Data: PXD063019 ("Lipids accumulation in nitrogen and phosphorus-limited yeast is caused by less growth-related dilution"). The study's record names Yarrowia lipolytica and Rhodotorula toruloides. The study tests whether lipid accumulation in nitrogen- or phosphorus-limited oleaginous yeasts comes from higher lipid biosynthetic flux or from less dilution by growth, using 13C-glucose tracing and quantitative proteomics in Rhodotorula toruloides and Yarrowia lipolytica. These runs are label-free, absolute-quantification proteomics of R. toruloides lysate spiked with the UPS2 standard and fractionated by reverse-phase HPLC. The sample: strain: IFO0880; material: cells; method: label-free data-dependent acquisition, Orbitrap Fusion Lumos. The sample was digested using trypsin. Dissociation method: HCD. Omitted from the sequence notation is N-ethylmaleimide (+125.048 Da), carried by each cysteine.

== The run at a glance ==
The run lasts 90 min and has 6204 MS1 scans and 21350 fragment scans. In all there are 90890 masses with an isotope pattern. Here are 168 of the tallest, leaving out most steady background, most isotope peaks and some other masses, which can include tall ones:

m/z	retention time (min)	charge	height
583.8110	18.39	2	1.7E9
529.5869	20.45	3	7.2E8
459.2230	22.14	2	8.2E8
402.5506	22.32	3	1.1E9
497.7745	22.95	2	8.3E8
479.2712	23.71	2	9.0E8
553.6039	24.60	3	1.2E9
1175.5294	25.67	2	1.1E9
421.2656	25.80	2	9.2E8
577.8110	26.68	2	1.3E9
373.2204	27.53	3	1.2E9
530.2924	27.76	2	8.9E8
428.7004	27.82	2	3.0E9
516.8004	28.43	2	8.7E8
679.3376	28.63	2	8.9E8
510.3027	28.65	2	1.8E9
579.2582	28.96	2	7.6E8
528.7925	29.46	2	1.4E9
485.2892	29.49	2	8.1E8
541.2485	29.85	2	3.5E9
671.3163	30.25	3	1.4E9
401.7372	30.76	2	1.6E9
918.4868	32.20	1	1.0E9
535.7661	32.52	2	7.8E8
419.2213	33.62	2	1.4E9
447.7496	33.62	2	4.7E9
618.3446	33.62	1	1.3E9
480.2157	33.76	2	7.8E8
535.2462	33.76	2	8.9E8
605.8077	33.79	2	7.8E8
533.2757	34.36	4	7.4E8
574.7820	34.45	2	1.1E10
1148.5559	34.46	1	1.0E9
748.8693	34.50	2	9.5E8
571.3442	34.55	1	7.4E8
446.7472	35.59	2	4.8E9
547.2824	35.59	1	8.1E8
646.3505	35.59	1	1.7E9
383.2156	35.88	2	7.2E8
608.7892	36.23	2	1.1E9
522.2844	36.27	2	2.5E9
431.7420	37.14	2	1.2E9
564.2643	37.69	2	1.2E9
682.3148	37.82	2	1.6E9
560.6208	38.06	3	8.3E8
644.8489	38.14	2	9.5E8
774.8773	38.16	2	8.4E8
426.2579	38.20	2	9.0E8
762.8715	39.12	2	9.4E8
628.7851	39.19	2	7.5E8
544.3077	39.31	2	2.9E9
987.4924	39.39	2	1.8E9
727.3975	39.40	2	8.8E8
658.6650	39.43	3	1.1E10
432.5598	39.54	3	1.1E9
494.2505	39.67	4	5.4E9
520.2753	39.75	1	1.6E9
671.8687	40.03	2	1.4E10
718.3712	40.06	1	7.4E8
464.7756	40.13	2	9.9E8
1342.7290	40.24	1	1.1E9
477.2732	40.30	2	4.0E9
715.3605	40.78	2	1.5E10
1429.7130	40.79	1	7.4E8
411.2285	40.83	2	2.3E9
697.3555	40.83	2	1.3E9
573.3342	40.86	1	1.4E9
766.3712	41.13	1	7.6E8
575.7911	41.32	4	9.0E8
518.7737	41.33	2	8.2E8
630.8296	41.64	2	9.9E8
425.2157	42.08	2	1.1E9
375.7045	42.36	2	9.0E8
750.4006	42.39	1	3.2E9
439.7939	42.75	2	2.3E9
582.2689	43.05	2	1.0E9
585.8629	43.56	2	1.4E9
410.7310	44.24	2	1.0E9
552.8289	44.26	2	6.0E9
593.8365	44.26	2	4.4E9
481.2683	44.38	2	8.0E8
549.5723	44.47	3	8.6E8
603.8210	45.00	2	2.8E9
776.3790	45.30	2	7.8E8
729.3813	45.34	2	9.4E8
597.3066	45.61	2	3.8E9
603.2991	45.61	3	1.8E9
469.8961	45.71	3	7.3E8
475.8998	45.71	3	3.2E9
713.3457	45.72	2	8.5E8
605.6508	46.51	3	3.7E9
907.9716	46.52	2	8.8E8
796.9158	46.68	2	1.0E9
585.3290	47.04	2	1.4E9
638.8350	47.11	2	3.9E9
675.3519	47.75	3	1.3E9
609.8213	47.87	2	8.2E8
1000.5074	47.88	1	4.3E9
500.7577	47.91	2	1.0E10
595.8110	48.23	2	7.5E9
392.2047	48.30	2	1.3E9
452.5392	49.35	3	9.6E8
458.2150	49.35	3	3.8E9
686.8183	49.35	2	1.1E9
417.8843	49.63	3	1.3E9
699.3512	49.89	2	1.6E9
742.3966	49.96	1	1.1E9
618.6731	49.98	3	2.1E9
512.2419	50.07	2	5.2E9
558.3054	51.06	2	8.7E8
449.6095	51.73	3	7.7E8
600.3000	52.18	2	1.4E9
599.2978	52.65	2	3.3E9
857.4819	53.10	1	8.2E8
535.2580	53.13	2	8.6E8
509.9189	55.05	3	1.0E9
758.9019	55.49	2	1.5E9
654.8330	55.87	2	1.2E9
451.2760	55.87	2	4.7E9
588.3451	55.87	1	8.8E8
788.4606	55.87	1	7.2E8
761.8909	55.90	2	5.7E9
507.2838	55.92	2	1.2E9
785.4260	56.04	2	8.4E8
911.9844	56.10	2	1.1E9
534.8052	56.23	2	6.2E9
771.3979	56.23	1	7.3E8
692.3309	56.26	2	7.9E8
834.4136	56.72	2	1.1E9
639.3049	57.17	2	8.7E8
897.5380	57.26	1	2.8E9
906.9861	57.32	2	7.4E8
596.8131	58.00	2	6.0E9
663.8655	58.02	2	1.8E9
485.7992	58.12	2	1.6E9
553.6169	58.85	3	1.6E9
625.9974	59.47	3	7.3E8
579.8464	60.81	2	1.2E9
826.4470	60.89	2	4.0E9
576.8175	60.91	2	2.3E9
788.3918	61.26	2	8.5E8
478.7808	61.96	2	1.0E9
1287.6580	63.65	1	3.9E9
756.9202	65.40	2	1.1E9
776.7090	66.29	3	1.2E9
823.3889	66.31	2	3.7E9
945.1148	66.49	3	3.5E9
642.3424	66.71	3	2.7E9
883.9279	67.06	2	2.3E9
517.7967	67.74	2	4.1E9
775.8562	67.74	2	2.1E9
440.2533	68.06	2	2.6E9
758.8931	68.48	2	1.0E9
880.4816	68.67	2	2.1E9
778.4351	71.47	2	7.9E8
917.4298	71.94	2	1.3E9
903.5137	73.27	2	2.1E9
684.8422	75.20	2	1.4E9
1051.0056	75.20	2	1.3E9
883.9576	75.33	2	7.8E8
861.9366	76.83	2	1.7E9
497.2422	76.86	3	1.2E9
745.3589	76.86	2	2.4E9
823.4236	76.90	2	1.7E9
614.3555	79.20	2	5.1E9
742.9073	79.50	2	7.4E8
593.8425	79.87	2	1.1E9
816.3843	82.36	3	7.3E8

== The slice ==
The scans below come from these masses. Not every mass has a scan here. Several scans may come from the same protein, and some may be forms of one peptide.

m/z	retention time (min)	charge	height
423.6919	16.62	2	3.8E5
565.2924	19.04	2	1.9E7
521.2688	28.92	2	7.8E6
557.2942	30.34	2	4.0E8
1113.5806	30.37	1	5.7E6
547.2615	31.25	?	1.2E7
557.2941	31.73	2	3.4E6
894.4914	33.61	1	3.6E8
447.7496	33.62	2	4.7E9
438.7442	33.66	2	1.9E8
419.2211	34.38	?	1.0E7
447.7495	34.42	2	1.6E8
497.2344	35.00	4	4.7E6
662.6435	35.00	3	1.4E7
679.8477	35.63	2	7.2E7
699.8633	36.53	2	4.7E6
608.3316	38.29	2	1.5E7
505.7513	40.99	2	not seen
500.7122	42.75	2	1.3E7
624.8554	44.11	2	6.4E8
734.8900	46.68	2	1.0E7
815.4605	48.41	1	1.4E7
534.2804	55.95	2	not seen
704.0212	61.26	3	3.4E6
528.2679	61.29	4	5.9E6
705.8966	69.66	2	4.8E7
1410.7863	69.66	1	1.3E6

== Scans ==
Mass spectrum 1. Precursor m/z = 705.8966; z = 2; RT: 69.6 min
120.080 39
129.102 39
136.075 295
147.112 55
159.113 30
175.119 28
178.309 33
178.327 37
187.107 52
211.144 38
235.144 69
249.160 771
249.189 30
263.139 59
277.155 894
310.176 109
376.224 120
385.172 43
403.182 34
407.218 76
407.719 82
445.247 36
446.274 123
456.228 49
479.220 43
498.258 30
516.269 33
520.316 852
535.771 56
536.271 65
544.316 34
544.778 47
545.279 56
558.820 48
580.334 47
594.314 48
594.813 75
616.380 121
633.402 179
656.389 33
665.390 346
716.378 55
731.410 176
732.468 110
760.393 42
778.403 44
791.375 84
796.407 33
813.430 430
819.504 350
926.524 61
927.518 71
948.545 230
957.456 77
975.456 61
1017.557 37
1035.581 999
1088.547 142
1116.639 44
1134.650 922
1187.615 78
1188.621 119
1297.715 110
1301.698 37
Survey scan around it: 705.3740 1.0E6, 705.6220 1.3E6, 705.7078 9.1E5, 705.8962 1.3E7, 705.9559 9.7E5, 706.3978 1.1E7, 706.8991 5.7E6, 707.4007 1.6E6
Interpreted peaks: 129.102 y1-H2O; 136.075 immonium Y; 147.112 y1; 159.113 internal-VS-CO; 187.107 internal-VS; 211.144 internal-IP; 235.144 internal-YV-CO; 249.160 a2; 263.139 internal-YV; 277.155 b2; 310.176 y2; 376.224 b3; 403.182 internal-VSES; 445.247 b4-H2O; 479.220 internal-YVSE; 520.316 y4; 558.820 y10-H2O²⁺; 616.380 y5-NH3; 633.402 y5; 732.468 y6; 760.393 b7-H2O; 778.403 b7; 819.504 y7; 948.545 y8; 1017.557 y9-H2O; 1035.581 y9; 1116.639 y10-H2O; 1134.650 y10; 1297.715 y11
Proposed peptide: IYVSESVIPIYK
Estimated confidence: 0.99
Lower-ranked matches: none found
Likely also present: STRPAYDPSLVIPPFNPNK, charge 3, m/z 705.04; its peaks: 716.378 y6; 791.375 b7; 813.430 y7; 975.456 b9; 1088.547 b10; 1187.615 b11

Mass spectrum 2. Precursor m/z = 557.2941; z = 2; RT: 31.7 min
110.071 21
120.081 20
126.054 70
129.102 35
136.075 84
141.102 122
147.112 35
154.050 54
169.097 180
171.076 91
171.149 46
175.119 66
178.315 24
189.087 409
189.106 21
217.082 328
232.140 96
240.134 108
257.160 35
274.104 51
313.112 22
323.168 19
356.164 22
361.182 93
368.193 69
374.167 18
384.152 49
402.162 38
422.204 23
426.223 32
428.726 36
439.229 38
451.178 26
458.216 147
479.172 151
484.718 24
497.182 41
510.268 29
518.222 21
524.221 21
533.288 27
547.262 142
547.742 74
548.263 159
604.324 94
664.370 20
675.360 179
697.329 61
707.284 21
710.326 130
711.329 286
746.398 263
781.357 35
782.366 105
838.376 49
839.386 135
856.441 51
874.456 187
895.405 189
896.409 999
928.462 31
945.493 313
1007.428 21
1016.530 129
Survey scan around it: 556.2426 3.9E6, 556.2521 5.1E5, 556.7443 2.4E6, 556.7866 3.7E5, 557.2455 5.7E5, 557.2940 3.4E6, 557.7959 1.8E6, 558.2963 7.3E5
Interpreted peaks: 141.102 a2; 169.097 b2; 175.119 y1; 240.134 b3; 257.160 y2-NH3; 368.193 b4; 422.204 b5-NH3; 439.229 b5; 510.268 b6; 533.288 y4; 604.324 y5; 675.360 y6; 746.398 y7; 874.456 y8; 928.462 y9-NH3; 945.493 y9; 1016.530 y10
Proposed peptide: PAAQAAAQMVR
Estimated confidence: 0.99
Lower-ranked matches: none found

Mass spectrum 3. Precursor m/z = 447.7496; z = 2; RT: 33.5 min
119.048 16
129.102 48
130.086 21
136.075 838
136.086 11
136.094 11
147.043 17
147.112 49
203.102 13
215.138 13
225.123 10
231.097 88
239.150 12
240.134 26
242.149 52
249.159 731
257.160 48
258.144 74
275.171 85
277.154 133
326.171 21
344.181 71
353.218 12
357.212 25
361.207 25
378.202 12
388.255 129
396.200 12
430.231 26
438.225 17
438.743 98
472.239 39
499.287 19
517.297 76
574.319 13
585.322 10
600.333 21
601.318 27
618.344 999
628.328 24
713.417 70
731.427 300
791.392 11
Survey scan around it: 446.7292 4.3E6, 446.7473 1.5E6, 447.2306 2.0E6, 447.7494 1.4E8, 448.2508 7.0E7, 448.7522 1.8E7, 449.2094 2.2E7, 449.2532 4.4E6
Interpreted peaks: 129.102 y1-H2O; 130.086 y1-NH3; 136.075 immonium Y; 147.112 y1; 203.102 internal-TE-CO; 215.138 internal-LT; 231.097 internal-TE; 242.149 internal-LQ; 249.159 a2; 257.160 y2-H2O; 258.144 y2-NH3; 275.171 y2; 277.154 b2; 326.171 internal-LTE-H2O; 344.181 internal-LTE; 357.212 y6-H2O²⁺; 378.202 b3; 388.255 y3; 438.743 precursor-H2O²⁺; 472.239 internal-TELQ; 499.287 y4-H2O; 517.297 y4; 600.333 y5-H2O; 601.318 y5-NH3; 618.344 y5; 713.417 y6-H2O; 731.427 y6
Proposed peptide: YLTELQK
Estimated confidence: 0.99
Lower-ranked matches: none found

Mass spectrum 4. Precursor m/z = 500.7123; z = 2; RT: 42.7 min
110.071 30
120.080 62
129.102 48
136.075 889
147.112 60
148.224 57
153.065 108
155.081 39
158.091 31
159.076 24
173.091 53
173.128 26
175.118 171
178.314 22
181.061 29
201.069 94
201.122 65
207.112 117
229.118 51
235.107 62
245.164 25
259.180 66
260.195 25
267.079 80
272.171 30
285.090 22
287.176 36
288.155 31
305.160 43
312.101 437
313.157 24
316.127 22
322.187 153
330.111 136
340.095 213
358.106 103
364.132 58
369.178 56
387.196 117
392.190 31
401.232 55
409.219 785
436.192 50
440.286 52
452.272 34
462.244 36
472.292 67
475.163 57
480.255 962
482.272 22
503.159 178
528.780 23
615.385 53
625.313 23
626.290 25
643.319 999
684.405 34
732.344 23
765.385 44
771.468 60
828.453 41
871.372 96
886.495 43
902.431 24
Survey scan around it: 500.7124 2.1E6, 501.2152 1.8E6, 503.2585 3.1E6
Interpreted peaks: 120.080 immonium F; 136.075 immonium Y; 158.091 y1-NH3; 159.076 internal-AS; 175.118 y1; 207.112 internal-YA-CO; 235.107 internal-YA; 305.160 y2-NH3; 313.157 y5-H2O²⁺; 322.187 y2; 330.111 a2; 340.095 b2-H2O; 358.106 b2; 392.190 y3-NH3; 409.219 y3; 436.192 y6²⁺; 462.244 y4-H2O; 480.255 y4; 503.159 b3-H2O; 625.313 y5-H2O; 626.290 y5-NH3; 643.319 y5; 871.372 y6
Proposed peptide: ECYASFR
Estimated confidence: 0.99
Lower-ranked matches: none found

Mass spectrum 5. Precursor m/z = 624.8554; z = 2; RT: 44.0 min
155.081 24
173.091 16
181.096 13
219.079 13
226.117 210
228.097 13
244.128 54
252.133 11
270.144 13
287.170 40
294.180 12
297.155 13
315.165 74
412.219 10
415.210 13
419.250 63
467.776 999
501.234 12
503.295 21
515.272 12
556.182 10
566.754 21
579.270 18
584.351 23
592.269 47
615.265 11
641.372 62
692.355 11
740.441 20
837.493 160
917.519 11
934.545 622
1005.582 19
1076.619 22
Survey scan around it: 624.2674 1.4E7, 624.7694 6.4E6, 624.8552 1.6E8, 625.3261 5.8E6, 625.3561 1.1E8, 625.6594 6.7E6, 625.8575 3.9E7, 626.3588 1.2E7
Interpreted peaks: 155.081 b2-H2O; 173.091 b2; 226.117 b3-H2O; 244.128 b3; 287.170 a4; 294.180 internal-PPV; 297.155 b4-H2O; 315.165 b4; 412.219 b5; 419.250 y9²⁺; 467.776 y10²⁺; 503.295 y11²⁺; 584.351 y6; 641.372 y7; 740.441 y8; 837.493 y9; 917.519 y10-NH3; 934.545 y10; 1005.582 y11; 1076.619 y12
Proposed peptide: ATAAPPVGPALGAR
Estimated confidence: 0.99
Lower-ranked matches: none found

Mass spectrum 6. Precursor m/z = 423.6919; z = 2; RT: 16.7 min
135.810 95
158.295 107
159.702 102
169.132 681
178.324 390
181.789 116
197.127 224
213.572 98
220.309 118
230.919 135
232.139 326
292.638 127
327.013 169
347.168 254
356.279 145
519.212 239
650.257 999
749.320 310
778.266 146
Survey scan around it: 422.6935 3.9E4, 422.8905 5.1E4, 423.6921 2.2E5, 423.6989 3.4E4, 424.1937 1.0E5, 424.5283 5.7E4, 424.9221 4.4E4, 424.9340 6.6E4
Interpreted peaks: 169.132 a2; 197.127 b2; 232.139 y2; 347.168 y3; 519.212 y5; 650.257 y6; 749.320 y7
Proposed peptide: PVMGDDGR
Estimated confidence: 0.99
Lower-ranked matches: none found

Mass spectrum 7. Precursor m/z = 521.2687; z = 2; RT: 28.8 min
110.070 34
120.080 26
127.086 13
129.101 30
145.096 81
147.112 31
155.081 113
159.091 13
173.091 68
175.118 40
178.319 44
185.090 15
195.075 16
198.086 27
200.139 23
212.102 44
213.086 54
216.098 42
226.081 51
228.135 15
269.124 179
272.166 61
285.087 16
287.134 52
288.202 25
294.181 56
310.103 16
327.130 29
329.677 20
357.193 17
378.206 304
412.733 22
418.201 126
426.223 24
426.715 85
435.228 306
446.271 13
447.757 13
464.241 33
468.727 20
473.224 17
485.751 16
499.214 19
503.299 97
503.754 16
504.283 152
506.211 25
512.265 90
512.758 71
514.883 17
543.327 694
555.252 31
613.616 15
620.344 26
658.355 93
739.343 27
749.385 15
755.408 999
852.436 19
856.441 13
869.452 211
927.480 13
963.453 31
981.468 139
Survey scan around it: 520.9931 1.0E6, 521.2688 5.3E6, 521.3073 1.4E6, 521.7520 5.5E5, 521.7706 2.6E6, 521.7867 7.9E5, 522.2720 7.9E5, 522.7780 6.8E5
Interpreted peaks: 145.096 a2; 155.081 b2-H2O; 173.091 b2; 175.118 y1; 185.090 internal-PD-CO; 198.086 internal-TN-H2O; 212.102 internal-NP; 213.086 internal-PD; 216.098 internal-TN; 269.124 b3-H2O; 272.166 y5²⁺; 287.134 b3; 288.202 y2; 327.130 internal-NPD; 329.677 y6²⁺; 378.206 y7²⁺; 426.223 y8-H2O²⁺; 426.715 y8-NH3²⁺; 435.228 y8²⁺; 446.271 y4; 485.751 y9²⁺; 499.214 b5; 512.265 precursor-H2O²⁺; 512.758 precursor-NH3²⁺; 543.327 y5; 658.355 y6; 755.408 y7; 852.436 y8-NH3; 869.452 y8
Proposed peptide: ATNPDPASLR
Estimated confidence: 0.99
Lower-ranked matches: none found

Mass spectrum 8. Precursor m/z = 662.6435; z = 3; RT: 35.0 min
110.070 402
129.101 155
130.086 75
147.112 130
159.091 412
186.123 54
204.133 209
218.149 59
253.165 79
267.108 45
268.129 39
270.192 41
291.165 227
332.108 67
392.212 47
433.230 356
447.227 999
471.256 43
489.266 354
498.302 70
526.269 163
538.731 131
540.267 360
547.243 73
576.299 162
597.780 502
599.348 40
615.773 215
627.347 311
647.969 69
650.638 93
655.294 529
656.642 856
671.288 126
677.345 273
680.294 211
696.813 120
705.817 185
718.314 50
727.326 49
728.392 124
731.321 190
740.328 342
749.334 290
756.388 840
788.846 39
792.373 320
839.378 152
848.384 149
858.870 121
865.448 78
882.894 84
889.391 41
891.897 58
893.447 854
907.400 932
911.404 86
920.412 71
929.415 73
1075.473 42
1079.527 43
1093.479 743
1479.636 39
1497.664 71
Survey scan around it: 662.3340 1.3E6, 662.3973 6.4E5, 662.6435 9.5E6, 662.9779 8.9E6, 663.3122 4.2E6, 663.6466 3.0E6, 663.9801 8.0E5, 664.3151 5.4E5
Interpreted peaks: 110.070 immonium H; 129.101 y1-H2O; 130.086 y1-NH3; 147.112 y1; 159.091 immonium W; 186.123 y2-H2O; 204.133 y2; 253.165 b2-NH3; 267.108 internal-EH; 270.192 b2; 291.165 y3; 332.108 internal-DDT; 392.212 y4; 447.227 b7²⁺; 471.256 y5-H2O; 489.266 y5; 498.302 b4; 538.731 y10-NH3²⁺; 540.267 b8²⁺; 547.243 y10²⁺; 576.299 y6; 597.780 b9²⁺; 599.348 a5; 615.773 y11²⁺; 627.347 b5; 655.294 b10²⁺; 656.642 precursor-H2O³⁺; 671.288 y12-H2O²⁺; 677.345 y7; 680.294 y12²⁺; 696.813 b11-H2O²⁺; 705.817 b11²⁺; 728.392 a6; 740.328 b12-H2O²⁺; 749.334 b12²⁺; 756.388 b6; 792.373 y8; 839.378 b14-H2O²⁺; 848.384 b14²⁺; 858.870 y15²⁺; 865.448 a7; 882.894 b15-H2O²⁺; 889.391 y9-H2O; 891.897 b15²⁺; 893.447 b7; 907.400 y9; 911.404 b16-H2O²⁺; 920.412 b16²⁺; 1075.473 y10-H2O; 1079.527 b8; 1093.479 y10; 1479.636 b12-H2O; 1497.664 b12
Proposed peptide: IRVEEEHWDDTSPTSGK
Estimated confidence: 0.99
Lower-ranked matches: none found

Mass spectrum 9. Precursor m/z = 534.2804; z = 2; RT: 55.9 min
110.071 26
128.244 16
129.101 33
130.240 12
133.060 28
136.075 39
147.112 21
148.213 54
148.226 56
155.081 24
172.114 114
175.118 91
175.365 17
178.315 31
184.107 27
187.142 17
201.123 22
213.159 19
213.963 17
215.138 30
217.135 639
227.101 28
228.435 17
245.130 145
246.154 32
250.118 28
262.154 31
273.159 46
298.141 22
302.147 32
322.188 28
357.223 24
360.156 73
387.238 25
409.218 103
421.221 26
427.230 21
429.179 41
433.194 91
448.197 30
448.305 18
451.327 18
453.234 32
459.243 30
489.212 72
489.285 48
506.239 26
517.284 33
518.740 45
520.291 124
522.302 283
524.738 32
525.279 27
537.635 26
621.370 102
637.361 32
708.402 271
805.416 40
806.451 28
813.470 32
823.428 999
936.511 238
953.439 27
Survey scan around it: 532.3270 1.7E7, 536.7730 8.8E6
Interpreted peaks: 136.075 immonium Y; 175.118 y1; 213.159 internal-VL; 217.135 a2; 245.130 b2; 246.154 y2; 360.156 b3; 409.218 y3; 429.179 b4-H2O; 522.302 y4; 525.279 precursor-H2O²⁺; 621.370 y5; 708.402 y6; 805.416 y7-H2O; 823.428 y7; 936.511 y8
Proposed peptide: MLDSVLYAR
Estimated confidence: 0.99
Lower-ranked matches: none found

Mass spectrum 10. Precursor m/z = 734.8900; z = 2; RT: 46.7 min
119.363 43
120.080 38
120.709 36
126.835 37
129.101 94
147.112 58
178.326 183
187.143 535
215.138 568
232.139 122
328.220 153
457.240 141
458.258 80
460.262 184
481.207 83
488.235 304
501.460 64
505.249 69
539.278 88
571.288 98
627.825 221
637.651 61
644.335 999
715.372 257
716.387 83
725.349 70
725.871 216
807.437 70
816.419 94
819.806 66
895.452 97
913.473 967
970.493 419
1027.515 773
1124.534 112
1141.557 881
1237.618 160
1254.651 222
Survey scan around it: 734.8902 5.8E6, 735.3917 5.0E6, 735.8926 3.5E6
Interpreted peaks: 187.143 a2; 215.138 b2; 232.139 y2; 328.220 b3; 457.240 y9²⁺; 539.278 b6-NH3; 571.288 y12²⁺; 627.825 y13²⁺; 644.335 y6; 715.372 y7; 807.437 b9-H2O; 816.419 y8; 913.473 y9; 970.493 y10; 1027.515 y11; 1124.534 y12-NH3; 1141.557 y12; 1254.651 y13
Proposed peptide: TLLNGGPTAPVSEGR
Estimated confidence: 0.99
Lower-ranked matches: none found

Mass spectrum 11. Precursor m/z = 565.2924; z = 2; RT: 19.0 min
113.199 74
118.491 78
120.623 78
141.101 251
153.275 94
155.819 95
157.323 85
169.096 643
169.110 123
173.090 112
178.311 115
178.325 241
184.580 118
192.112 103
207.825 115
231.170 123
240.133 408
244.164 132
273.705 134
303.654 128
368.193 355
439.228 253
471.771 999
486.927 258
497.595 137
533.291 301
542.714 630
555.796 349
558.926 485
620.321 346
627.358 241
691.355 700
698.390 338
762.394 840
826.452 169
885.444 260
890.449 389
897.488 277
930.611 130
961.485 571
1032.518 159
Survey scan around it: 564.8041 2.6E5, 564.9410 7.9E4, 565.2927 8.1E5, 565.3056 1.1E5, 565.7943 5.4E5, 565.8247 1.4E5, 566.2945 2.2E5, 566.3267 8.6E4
Compared with scan 2, the neutral mass is about 16.00 Da heavier. Recurring here: scan 2's b2, b3, b4 and b5. Moved by the same mass: scan 2's y5 to 620.321, y6 to 691.355, y7 to 762.394, y8 to 890.449, y9 to 961.485.
Interpreted peaks: 141.101 a2; 169.096 b2; 240.133 b3; 368.193 b4; 439.228 b5; 533.291 precursor-CH4SO²⁺; 620.321 y5; 627.358 y6-CH4SO; 691.355 y6; 698.390 y7-CH4SO; 762.394 y7; 826.452 y8-CH4SO; 890.449 y8; 897.488 y9-CH4SO; 961.485 y9; 1032.518 y10
Proposed peptide: PAAQAAAQM[+15.9949]VR
Estimated confidence: 0.99
Lower-ranked matches: none found

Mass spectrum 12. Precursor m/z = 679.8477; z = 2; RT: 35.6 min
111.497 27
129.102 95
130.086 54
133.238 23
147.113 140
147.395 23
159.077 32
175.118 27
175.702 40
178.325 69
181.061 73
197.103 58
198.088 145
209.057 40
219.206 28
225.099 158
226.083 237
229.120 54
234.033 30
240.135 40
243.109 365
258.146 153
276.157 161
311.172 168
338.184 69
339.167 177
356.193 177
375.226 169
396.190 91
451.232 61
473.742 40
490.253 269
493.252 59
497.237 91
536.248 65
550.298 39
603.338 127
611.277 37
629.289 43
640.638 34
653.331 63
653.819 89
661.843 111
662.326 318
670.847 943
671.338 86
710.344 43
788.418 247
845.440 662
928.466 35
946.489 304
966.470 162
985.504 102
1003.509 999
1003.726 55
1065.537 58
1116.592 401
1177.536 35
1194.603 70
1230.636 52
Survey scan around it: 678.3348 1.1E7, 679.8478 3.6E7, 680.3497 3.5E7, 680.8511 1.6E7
Interpreted peaks: 129.102 y1-H2O; 130.086 y1-NH3; 147.113 y1; 159.077 internal-GT; 225.099 b2-H2O; 226.083 b2-NH3; 229.120 internal-ID; 243.109 b2; 258.146 y2-H2O; 276.157 y2; 338.184 b3-H2O; 339.167 b3-NH3; 356.193 b3; 375.226 y3; 396.190 b4-NH3; 473.742 y9²⁺; 490.253 y4; 493.252 y10-H2O²⁺; 497.237 b5-NH3; 603.338 y5; 611.277 b7-NH3; 670.847 precursor-H2O²⁺; 671.338 precursor-NH3²⁺; 788.418 y7; 845.440 y8; 946.489 y9; 966.470 b10-H2O; 985.504 y10-H2O; 1003.509 y10; 1065.537 b11-H2O; 1116.592 y11; 1230.636 y12
Proposed peptide: QNLGTGGQIDVEK
Estimated confidence: 0.99
Lower-ranked matches: none found

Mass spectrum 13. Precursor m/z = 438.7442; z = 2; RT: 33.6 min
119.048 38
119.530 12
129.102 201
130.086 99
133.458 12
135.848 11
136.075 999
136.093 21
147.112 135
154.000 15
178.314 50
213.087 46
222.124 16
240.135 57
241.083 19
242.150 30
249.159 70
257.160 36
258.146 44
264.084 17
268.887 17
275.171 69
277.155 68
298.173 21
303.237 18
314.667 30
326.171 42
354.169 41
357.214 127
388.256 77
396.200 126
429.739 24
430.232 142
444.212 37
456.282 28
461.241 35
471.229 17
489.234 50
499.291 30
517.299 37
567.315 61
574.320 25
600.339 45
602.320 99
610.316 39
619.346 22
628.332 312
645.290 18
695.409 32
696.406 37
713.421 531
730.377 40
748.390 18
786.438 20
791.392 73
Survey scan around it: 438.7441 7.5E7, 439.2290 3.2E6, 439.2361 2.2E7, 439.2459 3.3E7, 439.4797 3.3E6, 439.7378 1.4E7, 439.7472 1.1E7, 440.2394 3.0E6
Compared with scan 3, the neutral mass is about 18.01 Da lighter. Shared peaks include that scan's b2, y1, y2, y3 and y4. Moved by the same mass: that scan's y5 to 600.339, y6 to 713.421.
Interpreted peaks: 129.102 y1-H2O; 130.086 y1-NH3; 136.075 immonium Y; 147.112 y1; 213.087 internal-T[-18.0106]E; 242.150 internal-LQ; 249.159 a2; 257.160 y2-H2O; 258.146 y2-NH3; 275.171 y2; 277.155 b2; 326.171 internal-LT[-18.0106]E; 357.214 y6²⁺; 388.256 y3; 429.739 precursor-H2O²⁺; 430.232 precursor-NH3²⁺; 461.241 a4; 471.229 b4-H2O; 489.234 b4; 499.291 y4-H2O; 517.299 y4; 574.320 a5; 600.339 y5; 602.320 b5; 695.409 y6-H2O; 713.421 y6; 730.377 b6
Proposed peptide: YLT[-18.0106]ELQK
Estimated confidence: 0.85
Lower-ranked matches: YLTE[-18.0106]LQK, 0.05
Same sequence; the site is what is uncertain.

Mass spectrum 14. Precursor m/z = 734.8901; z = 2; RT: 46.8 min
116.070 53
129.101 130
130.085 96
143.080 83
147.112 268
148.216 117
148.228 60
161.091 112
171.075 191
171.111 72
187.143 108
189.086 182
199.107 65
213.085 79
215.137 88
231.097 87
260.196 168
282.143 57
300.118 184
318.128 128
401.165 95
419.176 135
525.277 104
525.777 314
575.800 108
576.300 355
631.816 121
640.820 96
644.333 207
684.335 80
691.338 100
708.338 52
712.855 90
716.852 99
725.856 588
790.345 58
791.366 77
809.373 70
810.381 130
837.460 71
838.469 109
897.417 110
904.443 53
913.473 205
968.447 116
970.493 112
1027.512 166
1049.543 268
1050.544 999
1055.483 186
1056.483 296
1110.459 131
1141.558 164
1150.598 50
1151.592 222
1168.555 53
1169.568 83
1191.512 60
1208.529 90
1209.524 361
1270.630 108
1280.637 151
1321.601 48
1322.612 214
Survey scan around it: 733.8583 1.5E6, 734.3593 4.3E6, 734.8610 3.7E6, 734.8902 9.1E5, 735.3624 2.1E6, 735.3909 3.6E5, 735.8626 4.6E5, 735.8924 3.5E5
The same precursor as scan 10 and at about the same time. Recurring here: that scan's b2, y6, y9, y10, y11 and y12.
Interpreted peaks: 187.143 a2; 215.137 b2; 644.333 y6; 913.473 y9; 970.493 y10; 1027.512 y11; 1141.558 y12
Proposed peptide: TLLNGGPTAPVSEGR
Estimated confidence: 0.90
Lower-ranked matches: none found

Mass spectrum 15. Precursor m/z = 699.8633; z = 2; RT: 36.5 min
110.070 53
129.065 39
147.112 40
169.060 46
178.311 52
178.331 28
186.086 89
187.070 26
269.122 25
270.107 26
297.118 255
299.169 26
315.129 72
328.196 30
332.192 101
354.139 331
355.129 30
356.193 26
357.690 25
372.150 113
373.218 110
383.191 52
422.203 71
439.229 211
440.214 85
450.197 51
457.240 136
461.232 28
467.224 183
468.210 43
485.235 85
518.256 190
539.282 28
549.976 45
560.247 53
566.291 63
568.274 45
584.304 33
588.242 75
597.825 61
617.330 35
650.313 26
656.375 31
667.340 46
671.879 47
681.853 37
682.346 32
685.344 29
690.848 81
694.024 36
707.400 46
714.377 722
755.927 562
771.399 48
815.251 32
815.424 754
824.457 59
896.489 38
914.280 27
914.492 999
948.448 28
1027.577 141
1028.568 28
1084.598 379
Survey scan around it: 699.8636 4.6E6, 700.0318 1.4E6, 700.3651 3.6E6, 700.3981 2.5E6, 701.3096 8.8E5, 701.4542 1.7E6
Interpreted peaks: 147.112 y1; 169.060 b2-H2O; 186.086 internal-GQ; 187.070 b2; 297.118 b3-H2O; 299.169 internal-QGI; 315.129 b3; 332.192 y3; 354.139 b4-H2O; 356.193 internal-GQGI; 357.690 y7²⁺; 372.150 b4; 383.191 internal-PVGE; 440.214 internal-PVGEG; 457.240 a5; 461.232 y4; 467.224 b5-H2O; 468.210 b5-NH3; 485.235 b5; 518.256 y5; 566.291 b6-H2O; 568.274 internal-PVGEGQ; 584.304 b6; 597.825 y12-H2O²⁺; 617.330 y6; 667.340 b7-H2O; 685.344 b7; 714.377 y7; 815.424 y8; 896.489 y9-H2O; 914.492 y9; 1027.577 y10; 1084.598 y11
Proposed peptide: EGQGIVTPVGEGQK
Estimated confidence: 0.99
Lower-ranked matches: none found

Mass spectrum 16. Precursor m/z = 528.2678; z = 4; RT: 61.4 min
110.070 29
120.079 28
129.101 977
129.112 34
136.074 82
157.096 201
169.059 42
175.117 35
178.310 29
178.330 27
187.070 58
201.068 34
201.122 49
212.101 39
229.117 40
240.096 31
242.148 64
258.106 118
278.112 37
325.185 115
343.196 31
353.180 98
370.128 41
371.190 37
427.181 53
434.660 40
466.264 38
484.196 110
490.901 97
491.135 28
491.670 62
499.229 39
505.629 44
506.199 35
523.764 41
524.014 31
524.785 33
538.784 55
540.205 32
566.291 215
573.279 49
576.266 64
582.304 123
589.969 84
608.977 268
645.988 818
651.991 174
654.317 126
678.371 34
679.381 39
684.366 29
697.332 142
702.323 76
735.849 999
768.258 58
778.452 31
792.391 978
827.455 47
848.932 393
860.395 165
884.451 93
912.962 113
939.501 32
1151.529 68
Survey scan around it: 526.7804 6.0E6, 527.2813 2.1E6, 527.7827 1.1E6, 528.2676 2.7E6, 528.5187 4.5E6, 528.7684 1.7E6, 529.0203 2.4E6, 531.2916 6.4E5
Interpreted peaks: 110.070 immonium H; 129.101 a2; 129.112 immonium R; 136.074 immonium Y; 157.096 b2; 169.059 internal-EG-H2O; 175.117 y1; 187.070 internal-EG; 201.122 internal-VE-CO; 229.117 internal-VE; 240.096 internal-EGA-H2O; 242.148 internal-GAL; 258.106 internal-EGA; 371.190 internal-EGAL; 490.901 y11³⁺; 499.229 y7²⁺; 523.764 precursor-H2O⁴⁺; 524.014 precursor-NH3⁴⁺; 566.291 y13³⁺; 576.266 y9²⁺; 582.304 y4; 589.969 y14³⁺; 608.977 y15³⁺; 645.988 b17³⁺; 651.991 y16³⁺; 654.317 y10²⁺; 697.332 y5; 735.849 y11²⁺; 792.391 y12²⁺; 848.932 y13²⁺; 860.395 y6; 884.451 y14²⁺; 912.962 y15²⁺; 1151.529 y9
Proposed peptide: GVEGALLYRPGHYDMLYR
Estimated confidence: 0.99
Lower-ranked matches: none found
Likely also present: HGETDCLECIGR, charge 3, m/z 528.22; its peaks: 540.205 b5; 573.279 y4; 702.323 y5; 768.258 b6

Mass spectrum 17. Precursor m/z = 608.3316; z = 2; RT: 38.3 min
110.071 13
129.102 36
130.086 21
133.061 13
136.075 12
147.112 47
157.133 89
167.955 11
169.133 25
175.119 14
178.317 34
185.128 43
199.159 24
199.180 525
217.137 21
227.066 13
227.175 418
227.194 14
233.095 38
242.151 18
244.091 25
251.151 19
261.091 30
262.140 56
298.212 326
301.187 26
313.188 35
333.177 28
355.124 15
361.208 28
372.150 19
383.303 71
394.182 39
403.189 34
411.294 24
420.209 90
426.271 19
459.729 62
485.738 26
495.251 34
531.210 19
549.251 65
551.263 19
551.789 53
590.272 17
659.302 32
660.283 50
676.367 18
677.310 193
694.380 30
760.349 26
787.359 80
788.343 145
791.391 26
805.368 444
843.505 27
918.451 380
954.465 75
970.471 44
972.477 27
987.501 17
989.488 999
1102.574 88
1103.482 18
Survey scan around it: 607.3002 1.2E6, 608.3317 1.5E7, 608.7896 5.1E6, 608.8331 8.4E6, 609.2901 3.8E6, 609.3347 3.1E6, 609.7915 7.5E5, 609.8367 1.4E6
Interpreted peaks: 129.102 y1-H2O; 130.086 y1-NH3; 147.112 y1; 157.133 internal-LA-CO; 185.128 internal-LA; 199.180 a2; 227.175 b2; 242.151 internal-IQ; 298.212 b3; 313.188 internal-AIQ; 333.177 y3; 383.303 a4; 394.182 y7-H2O²⁺; 403.189 y7²⁺; 411.294 b4; 420.209 y4; 426.271 internal-LAIQ; 459.729 y8²⁺; 495.251 y9²⁺; 549.251 y5; 551.789 y10²⁺; 659.302 y6-H2O; 660.283 y6-NH3; 677.310 y6; 787.359 y7-H2O; 788.343 y7-NH3; 805.368 y7; 918.451 y8; 989.488 y9; 1102.574 y10
Proposed peptide: LLAIQQESGEK
Estimated confidence: 0.99
Lower-ranked matches: none found

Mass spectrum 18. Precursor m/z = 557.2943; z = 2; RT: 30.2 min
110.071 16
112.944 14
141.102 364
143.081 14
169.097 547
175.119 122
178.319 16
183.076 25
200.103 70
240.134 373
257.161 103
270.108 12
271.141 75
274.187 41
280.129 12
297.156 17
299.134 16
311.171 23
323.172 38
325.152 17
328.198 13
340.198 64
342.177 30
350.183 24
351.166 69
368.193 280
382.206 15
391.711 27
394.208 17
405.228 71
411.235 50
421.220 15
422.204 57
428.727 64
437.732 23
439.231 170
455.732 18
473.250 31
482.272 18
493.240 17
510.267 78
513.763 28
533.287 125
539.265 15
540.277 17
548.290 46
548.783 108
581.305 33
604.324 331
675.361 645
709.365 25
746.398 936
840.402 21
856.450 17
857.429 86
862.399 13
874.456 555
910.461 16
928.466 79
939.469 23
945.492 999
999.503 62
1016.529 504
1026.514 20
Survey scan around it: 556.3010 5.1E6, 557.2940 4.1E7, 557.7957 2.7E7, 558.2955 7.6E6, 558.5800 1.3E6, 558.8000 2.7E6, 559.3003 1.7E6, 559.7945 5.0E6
The same precursor as scan 2. Shared peaks include that scan's y1, y4, y5, y6, y7, y8, y9 and y10.
Interpreted peaks: 141.102 a2; 143.081 internal-AA; 169.097 b2; 175.119 y1; 200.103 internal-AQ; 240.134 b3; 257.161 y2-NH3; 271.141 internal-AAQ; 274.187 y2; 340.198 a4; 342.177 internal-AAQA; 350.183 b4-H2O; 351.166 b4-NH3; 368.193 b4; 405.228 y3; 411.235 a5; 421.220 b5-H2O; 422.204 b5-NH3; 437.732 y8²⁺; 439.231 b5; 473.250 y9²⁺; 482.272 a6; 493.240 b6-NH3; 510.267 b6; 533.287 y4; 548.290 precursor-H2O²⁺; 548.783 precursor-NH3²⁺; 581.305 b7; 604.324 y5; 675.361 y6; 709.365 b8; 746.398 y7; 840.402 b9; 857.429 y8-NH3; 874.456 y8; 928.466 y9-NH3; 939.469 b10; 945.492 y9; 999.503 y10-NH3; 1016.529 y10
Proposed peptide: PAAQAAAQMVR
Estimated confidence: 0.99
Lower-ranked matches: none found

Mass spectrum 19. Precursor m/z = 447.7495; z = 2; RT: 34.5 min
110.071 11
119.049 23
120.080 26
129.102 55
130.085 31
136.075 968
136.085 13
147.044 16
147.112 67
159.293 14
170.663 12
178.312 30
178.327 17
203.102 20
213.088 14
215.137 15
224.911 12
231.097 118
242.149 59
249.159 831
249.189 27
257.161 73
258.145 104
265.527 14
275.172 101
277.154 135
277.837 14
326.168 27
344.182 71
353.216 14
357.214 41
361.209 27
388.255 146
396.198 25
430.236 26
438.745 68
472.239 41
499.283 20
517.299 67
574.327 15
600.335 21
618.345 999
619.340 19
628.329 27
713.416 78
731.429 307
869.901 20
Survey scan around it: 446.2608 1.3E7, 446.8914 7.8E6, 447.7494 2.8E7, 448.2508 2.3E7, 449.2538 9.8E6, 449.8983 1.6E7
Same precursor as scan 3. Recurring here: that scan's b2, y1, y2, y3, y4, y5 and y6.
Interpreted peaks: 129.102 y1-H2O; 130.085 y1-NH3; 136.075 immonium Y; 147.112 y1; 203.102 internal-TE-CO; 213.088 internal-TE-H2O; 215.137 internal-LT; 231.097 internal-TE; 242.149 internal-LQ; 249.159 a2; 257.161 y2-H2O; 258.145 y2-NH3; 275.172 y2; 277.154 b2; 326.168 internal-LTE-H2O; 344.182 internal-LTE; 357.214 y6-H2O²⁺; 388.255 y3; 438.745 precursor-H2O²⁺; 472.239 internal-TELQ; 499.283 y4-H2O; 517.299 y4; 600.335 y5-H2O; 618.345 y5; 713.416 y6-H2O; 731.429 y6
Proposed peptide: YLTELQK
Estimated confidence: 0.99
Lower-ranked matches: none found

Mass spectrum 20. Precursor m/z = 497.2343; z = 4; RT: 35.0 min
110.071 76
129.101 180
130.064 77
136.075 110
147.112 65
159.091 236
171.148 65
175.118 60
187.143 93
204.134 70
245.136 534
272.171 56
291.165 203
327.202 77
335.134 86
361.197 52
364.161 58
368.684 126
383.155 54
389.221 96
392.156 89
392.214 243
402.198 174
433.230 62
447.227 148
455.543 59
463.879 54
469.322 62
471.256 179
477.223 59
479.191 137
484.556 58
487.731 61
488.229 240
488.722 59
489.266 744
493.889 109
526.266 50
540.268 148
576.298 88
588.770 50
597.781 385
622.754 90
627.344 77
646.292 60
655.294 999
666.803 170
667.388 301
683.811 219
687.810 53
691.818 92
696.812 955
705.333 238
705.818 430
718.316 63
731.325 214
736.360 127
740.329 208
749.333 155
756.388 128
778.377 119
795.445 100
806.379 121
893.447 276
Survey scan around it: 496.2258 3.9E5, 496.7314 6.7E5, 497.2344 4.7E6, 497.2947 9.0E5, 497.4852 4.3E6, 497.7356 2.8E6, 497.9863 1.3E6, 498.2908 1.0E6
The same neutral mass as scan 8, in a different charge state and at about the same time. The peaks in common include that scan's b11²⁺, b12²⁺, y1, y2, y3, y4, y5 and y6.
Interpreted peaks: 110.071 immonium H; 129.101 y1-H2O; 147.112 y1; 159.091 immonium W; 204.134 y2; 245.136 y5²⁺; 291.165 y3; 392.214 y4; 447.227 b7²⁺; 471.256 y5-H2O; 489.266 y5; 540.268 b8²⁺; 576.298 y6; 588.770 b9-H2O²⁺; 597.781 b9²⁺; 627.344 b5; 646.292 b10-H2O²⁺; 655.294 b10²⁺; 696.812 b11-H2O²⁺; 705.818 b11²⁺; 740.329 b12-H2O²⁺; 749.333 b12²⁺; 756.388 b6; 893.447 b7
Proposed peptide: IRVEEEHWDDTSPTSGK
Estimated confidence: 0.99
Lower-ranked matches: none found

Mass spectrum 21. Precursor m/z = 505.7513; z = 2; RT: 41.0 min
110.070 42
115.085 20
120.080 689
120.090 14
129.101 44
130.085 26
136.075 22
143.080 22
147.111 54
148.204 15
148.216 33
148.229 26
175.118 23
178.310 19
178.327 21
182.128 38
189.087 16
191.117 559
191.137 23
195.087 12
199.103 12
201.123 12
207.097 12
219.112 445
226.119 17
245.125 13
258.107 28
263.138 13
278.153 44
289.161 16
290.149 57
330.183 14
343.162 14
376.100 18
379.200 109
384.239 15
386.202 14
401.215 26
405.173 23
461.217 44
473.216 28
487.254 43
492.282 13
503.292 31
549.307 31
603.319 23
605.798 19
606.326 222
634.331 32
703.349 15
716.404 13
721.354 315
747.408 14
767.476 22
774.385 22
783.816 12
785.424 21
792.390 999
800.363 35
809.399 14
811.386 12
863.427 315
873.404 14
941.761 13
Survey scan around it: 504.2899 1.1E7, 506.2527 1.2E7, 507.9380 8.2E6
Interpreted peaks: 115.085 internal-AA-CO; 120.080 immonium F; 129.101 y1-H2O; 130.085 y1-NH3; 143.080 internal-AA; 147.111 y1; 191.117 a2; 219.112 b2; 258.107 internal-AAD; 278.153 y2; 290.149 b3; 343.162 internal-DGGI; 379.200 y3; 405.173 b4; 492.282 y4; 549.307 y5; 606.326 y6; 703.349 y7-H2O; 721.354 y7; 774.385 y8-H2O; 792.390 y8; 863.427 y9
Proposed peptide: FAADGGITMK
Estimated confidence: 0.99
Lower-ranked matches: none found

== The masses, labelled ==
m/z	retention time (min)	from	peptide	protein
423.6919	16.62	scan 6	PVMGDDGR	pyridoxal kinase (A0A0K3CED8)
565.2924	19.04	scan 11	PAAQAAAQM[+15.9949]VR	Large ribosomal subunit protein uL11m (A0A2T0A002)
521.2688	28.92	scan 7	ATNPDPASLR	type I protein arginine methyltransferase (A0A511KIU7)
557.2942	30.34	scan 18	PAAQAAAQMVR	Large ribosomal subunit protein uL11m (A0A2T0A002)
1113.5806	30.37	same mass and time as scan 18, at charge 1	PAAQAAAQMVR	Large ribosomal subunit protein uL11m (A0A2T0A002)
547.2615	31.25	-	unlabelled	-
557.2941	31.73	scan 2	PAAQAAAQMVR	Large ribosomal subunit protein uL11m (A0A2T0A002)
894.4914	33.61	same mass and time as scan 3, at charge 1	YLTELQK	Ribosomal protein L15 (A0A511K6U7)
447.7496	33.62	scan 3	YLTELQK	Ribosomal protein L15 (A0A511K6U7)
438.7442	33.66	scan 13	YLT[-18.0106]ELQK (site uncertain)	Ribosomal protein L15 (A0A511K6U7)
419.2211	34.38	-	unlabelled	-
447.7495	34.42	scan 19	YLTELQK	Ribosomal protein L15 (A0A511K6U7)
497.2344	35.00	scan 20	IRVEEEHWDDTSPTSGK	RHTO0S08e05358g1_1 (A0A061B1G5)
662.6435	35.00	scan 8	IRVEEEHWDDTSPTSGK	RHTO0S08e05358g1_1 (A0A061B1G5)
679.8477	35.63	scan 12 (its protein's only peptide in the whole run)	QNLGTGGQIDVEK	BY PROTMAP: gi|472585383|gb|EMS22937.1| ATPase,AAA-type domain containing protein [Rhodosporidium toruloides NP11] gi|647399506|emb|CDR44339.1| RHTO0S09e02828g1_1 [Rhodosporidium toruloides] (A0A0K3CRT3) (rests on one peptide)
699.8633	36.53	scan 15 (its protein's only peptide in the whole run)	EGQGIVTPVGEGQK	Tuftelin-interacting protein 11 (A0A511K8Z3) (rests on one peptide)
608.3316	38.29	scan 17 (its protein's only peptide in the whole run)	LLAIQQESGEK	RHTO0S20e01112g1_1 (A0A061BNW8) (rests on one peptide)
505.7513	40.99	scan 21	FAADGGITMK	ubiquitinyl hydrolase 1 (A0A2S9ZZ36)
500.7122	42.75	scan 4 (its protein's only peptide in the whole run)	ECYASFR	Large ribosomal subunit protein bL32m (A0A2T0A3X6) (rests on one peptide)
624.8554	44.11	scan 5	ATAAPPVGPALGAR	Large ribosomal subunit protein uL11m (A0A2T0A002)
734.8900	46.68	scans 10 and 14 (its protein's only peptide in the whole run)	TLLNGGPTAPVSEGR	Sugar phosphate transporter domain-containing protein (A0A0K3CGC0) (rests on one peptide)
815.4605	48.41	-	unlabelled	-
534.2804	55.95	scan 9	MLDSVLYAR	type I protein arginine methyltransferase (A0A511KIU7)
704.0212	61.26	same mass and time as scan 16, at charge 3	GVEGALLYRPGHYDMLYR	ubiquitinyl hydrolase 1 (A0A2S9ZZ36)
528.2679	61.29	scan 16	GVEGALLYRPGHYDMLYR	ubiquitinyl hydrolase 1 (A0A2S9ZZ36)
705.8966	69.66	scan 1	IYVSESVIPIYK	pyridoxal kinase (A0A0K3CED8)
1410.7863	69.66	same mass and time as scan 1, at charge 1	IYVSESVIPIYK	pyridoxal kinase (A0A0K3CED8)

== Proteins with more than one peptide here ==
- Scans 1 and 6: 2 peptides of pyridoxal kinase (FGENESH: predicted gene_6.61, A0A0K3CED8). These scans cover residues 119-138 of its 418 residues.
- Scans 2, 5, 11 and 18: 2 peptides of Large ribosomal subunit protein uL11m (AAT19DRAFT_10161, A0A2T0A002). These scans cover residues 4-14 and 63-76 of its 190 residues.
- Scans 7 and 9: 2 peptides of type I protein arginine methyltransferase (Rt10032_c10g4330, A0A511KIU7). These scans cover residues 76-85 and 343-351 of its 568 residues.
- Scans 16 and 21: 2 peptides of ubiquitinyl hydrolase 1 (AAT19DRAFT_10555, A0A2S9ZZ36). These scans cover residues 207-216 and 285-302 of its 302 residues.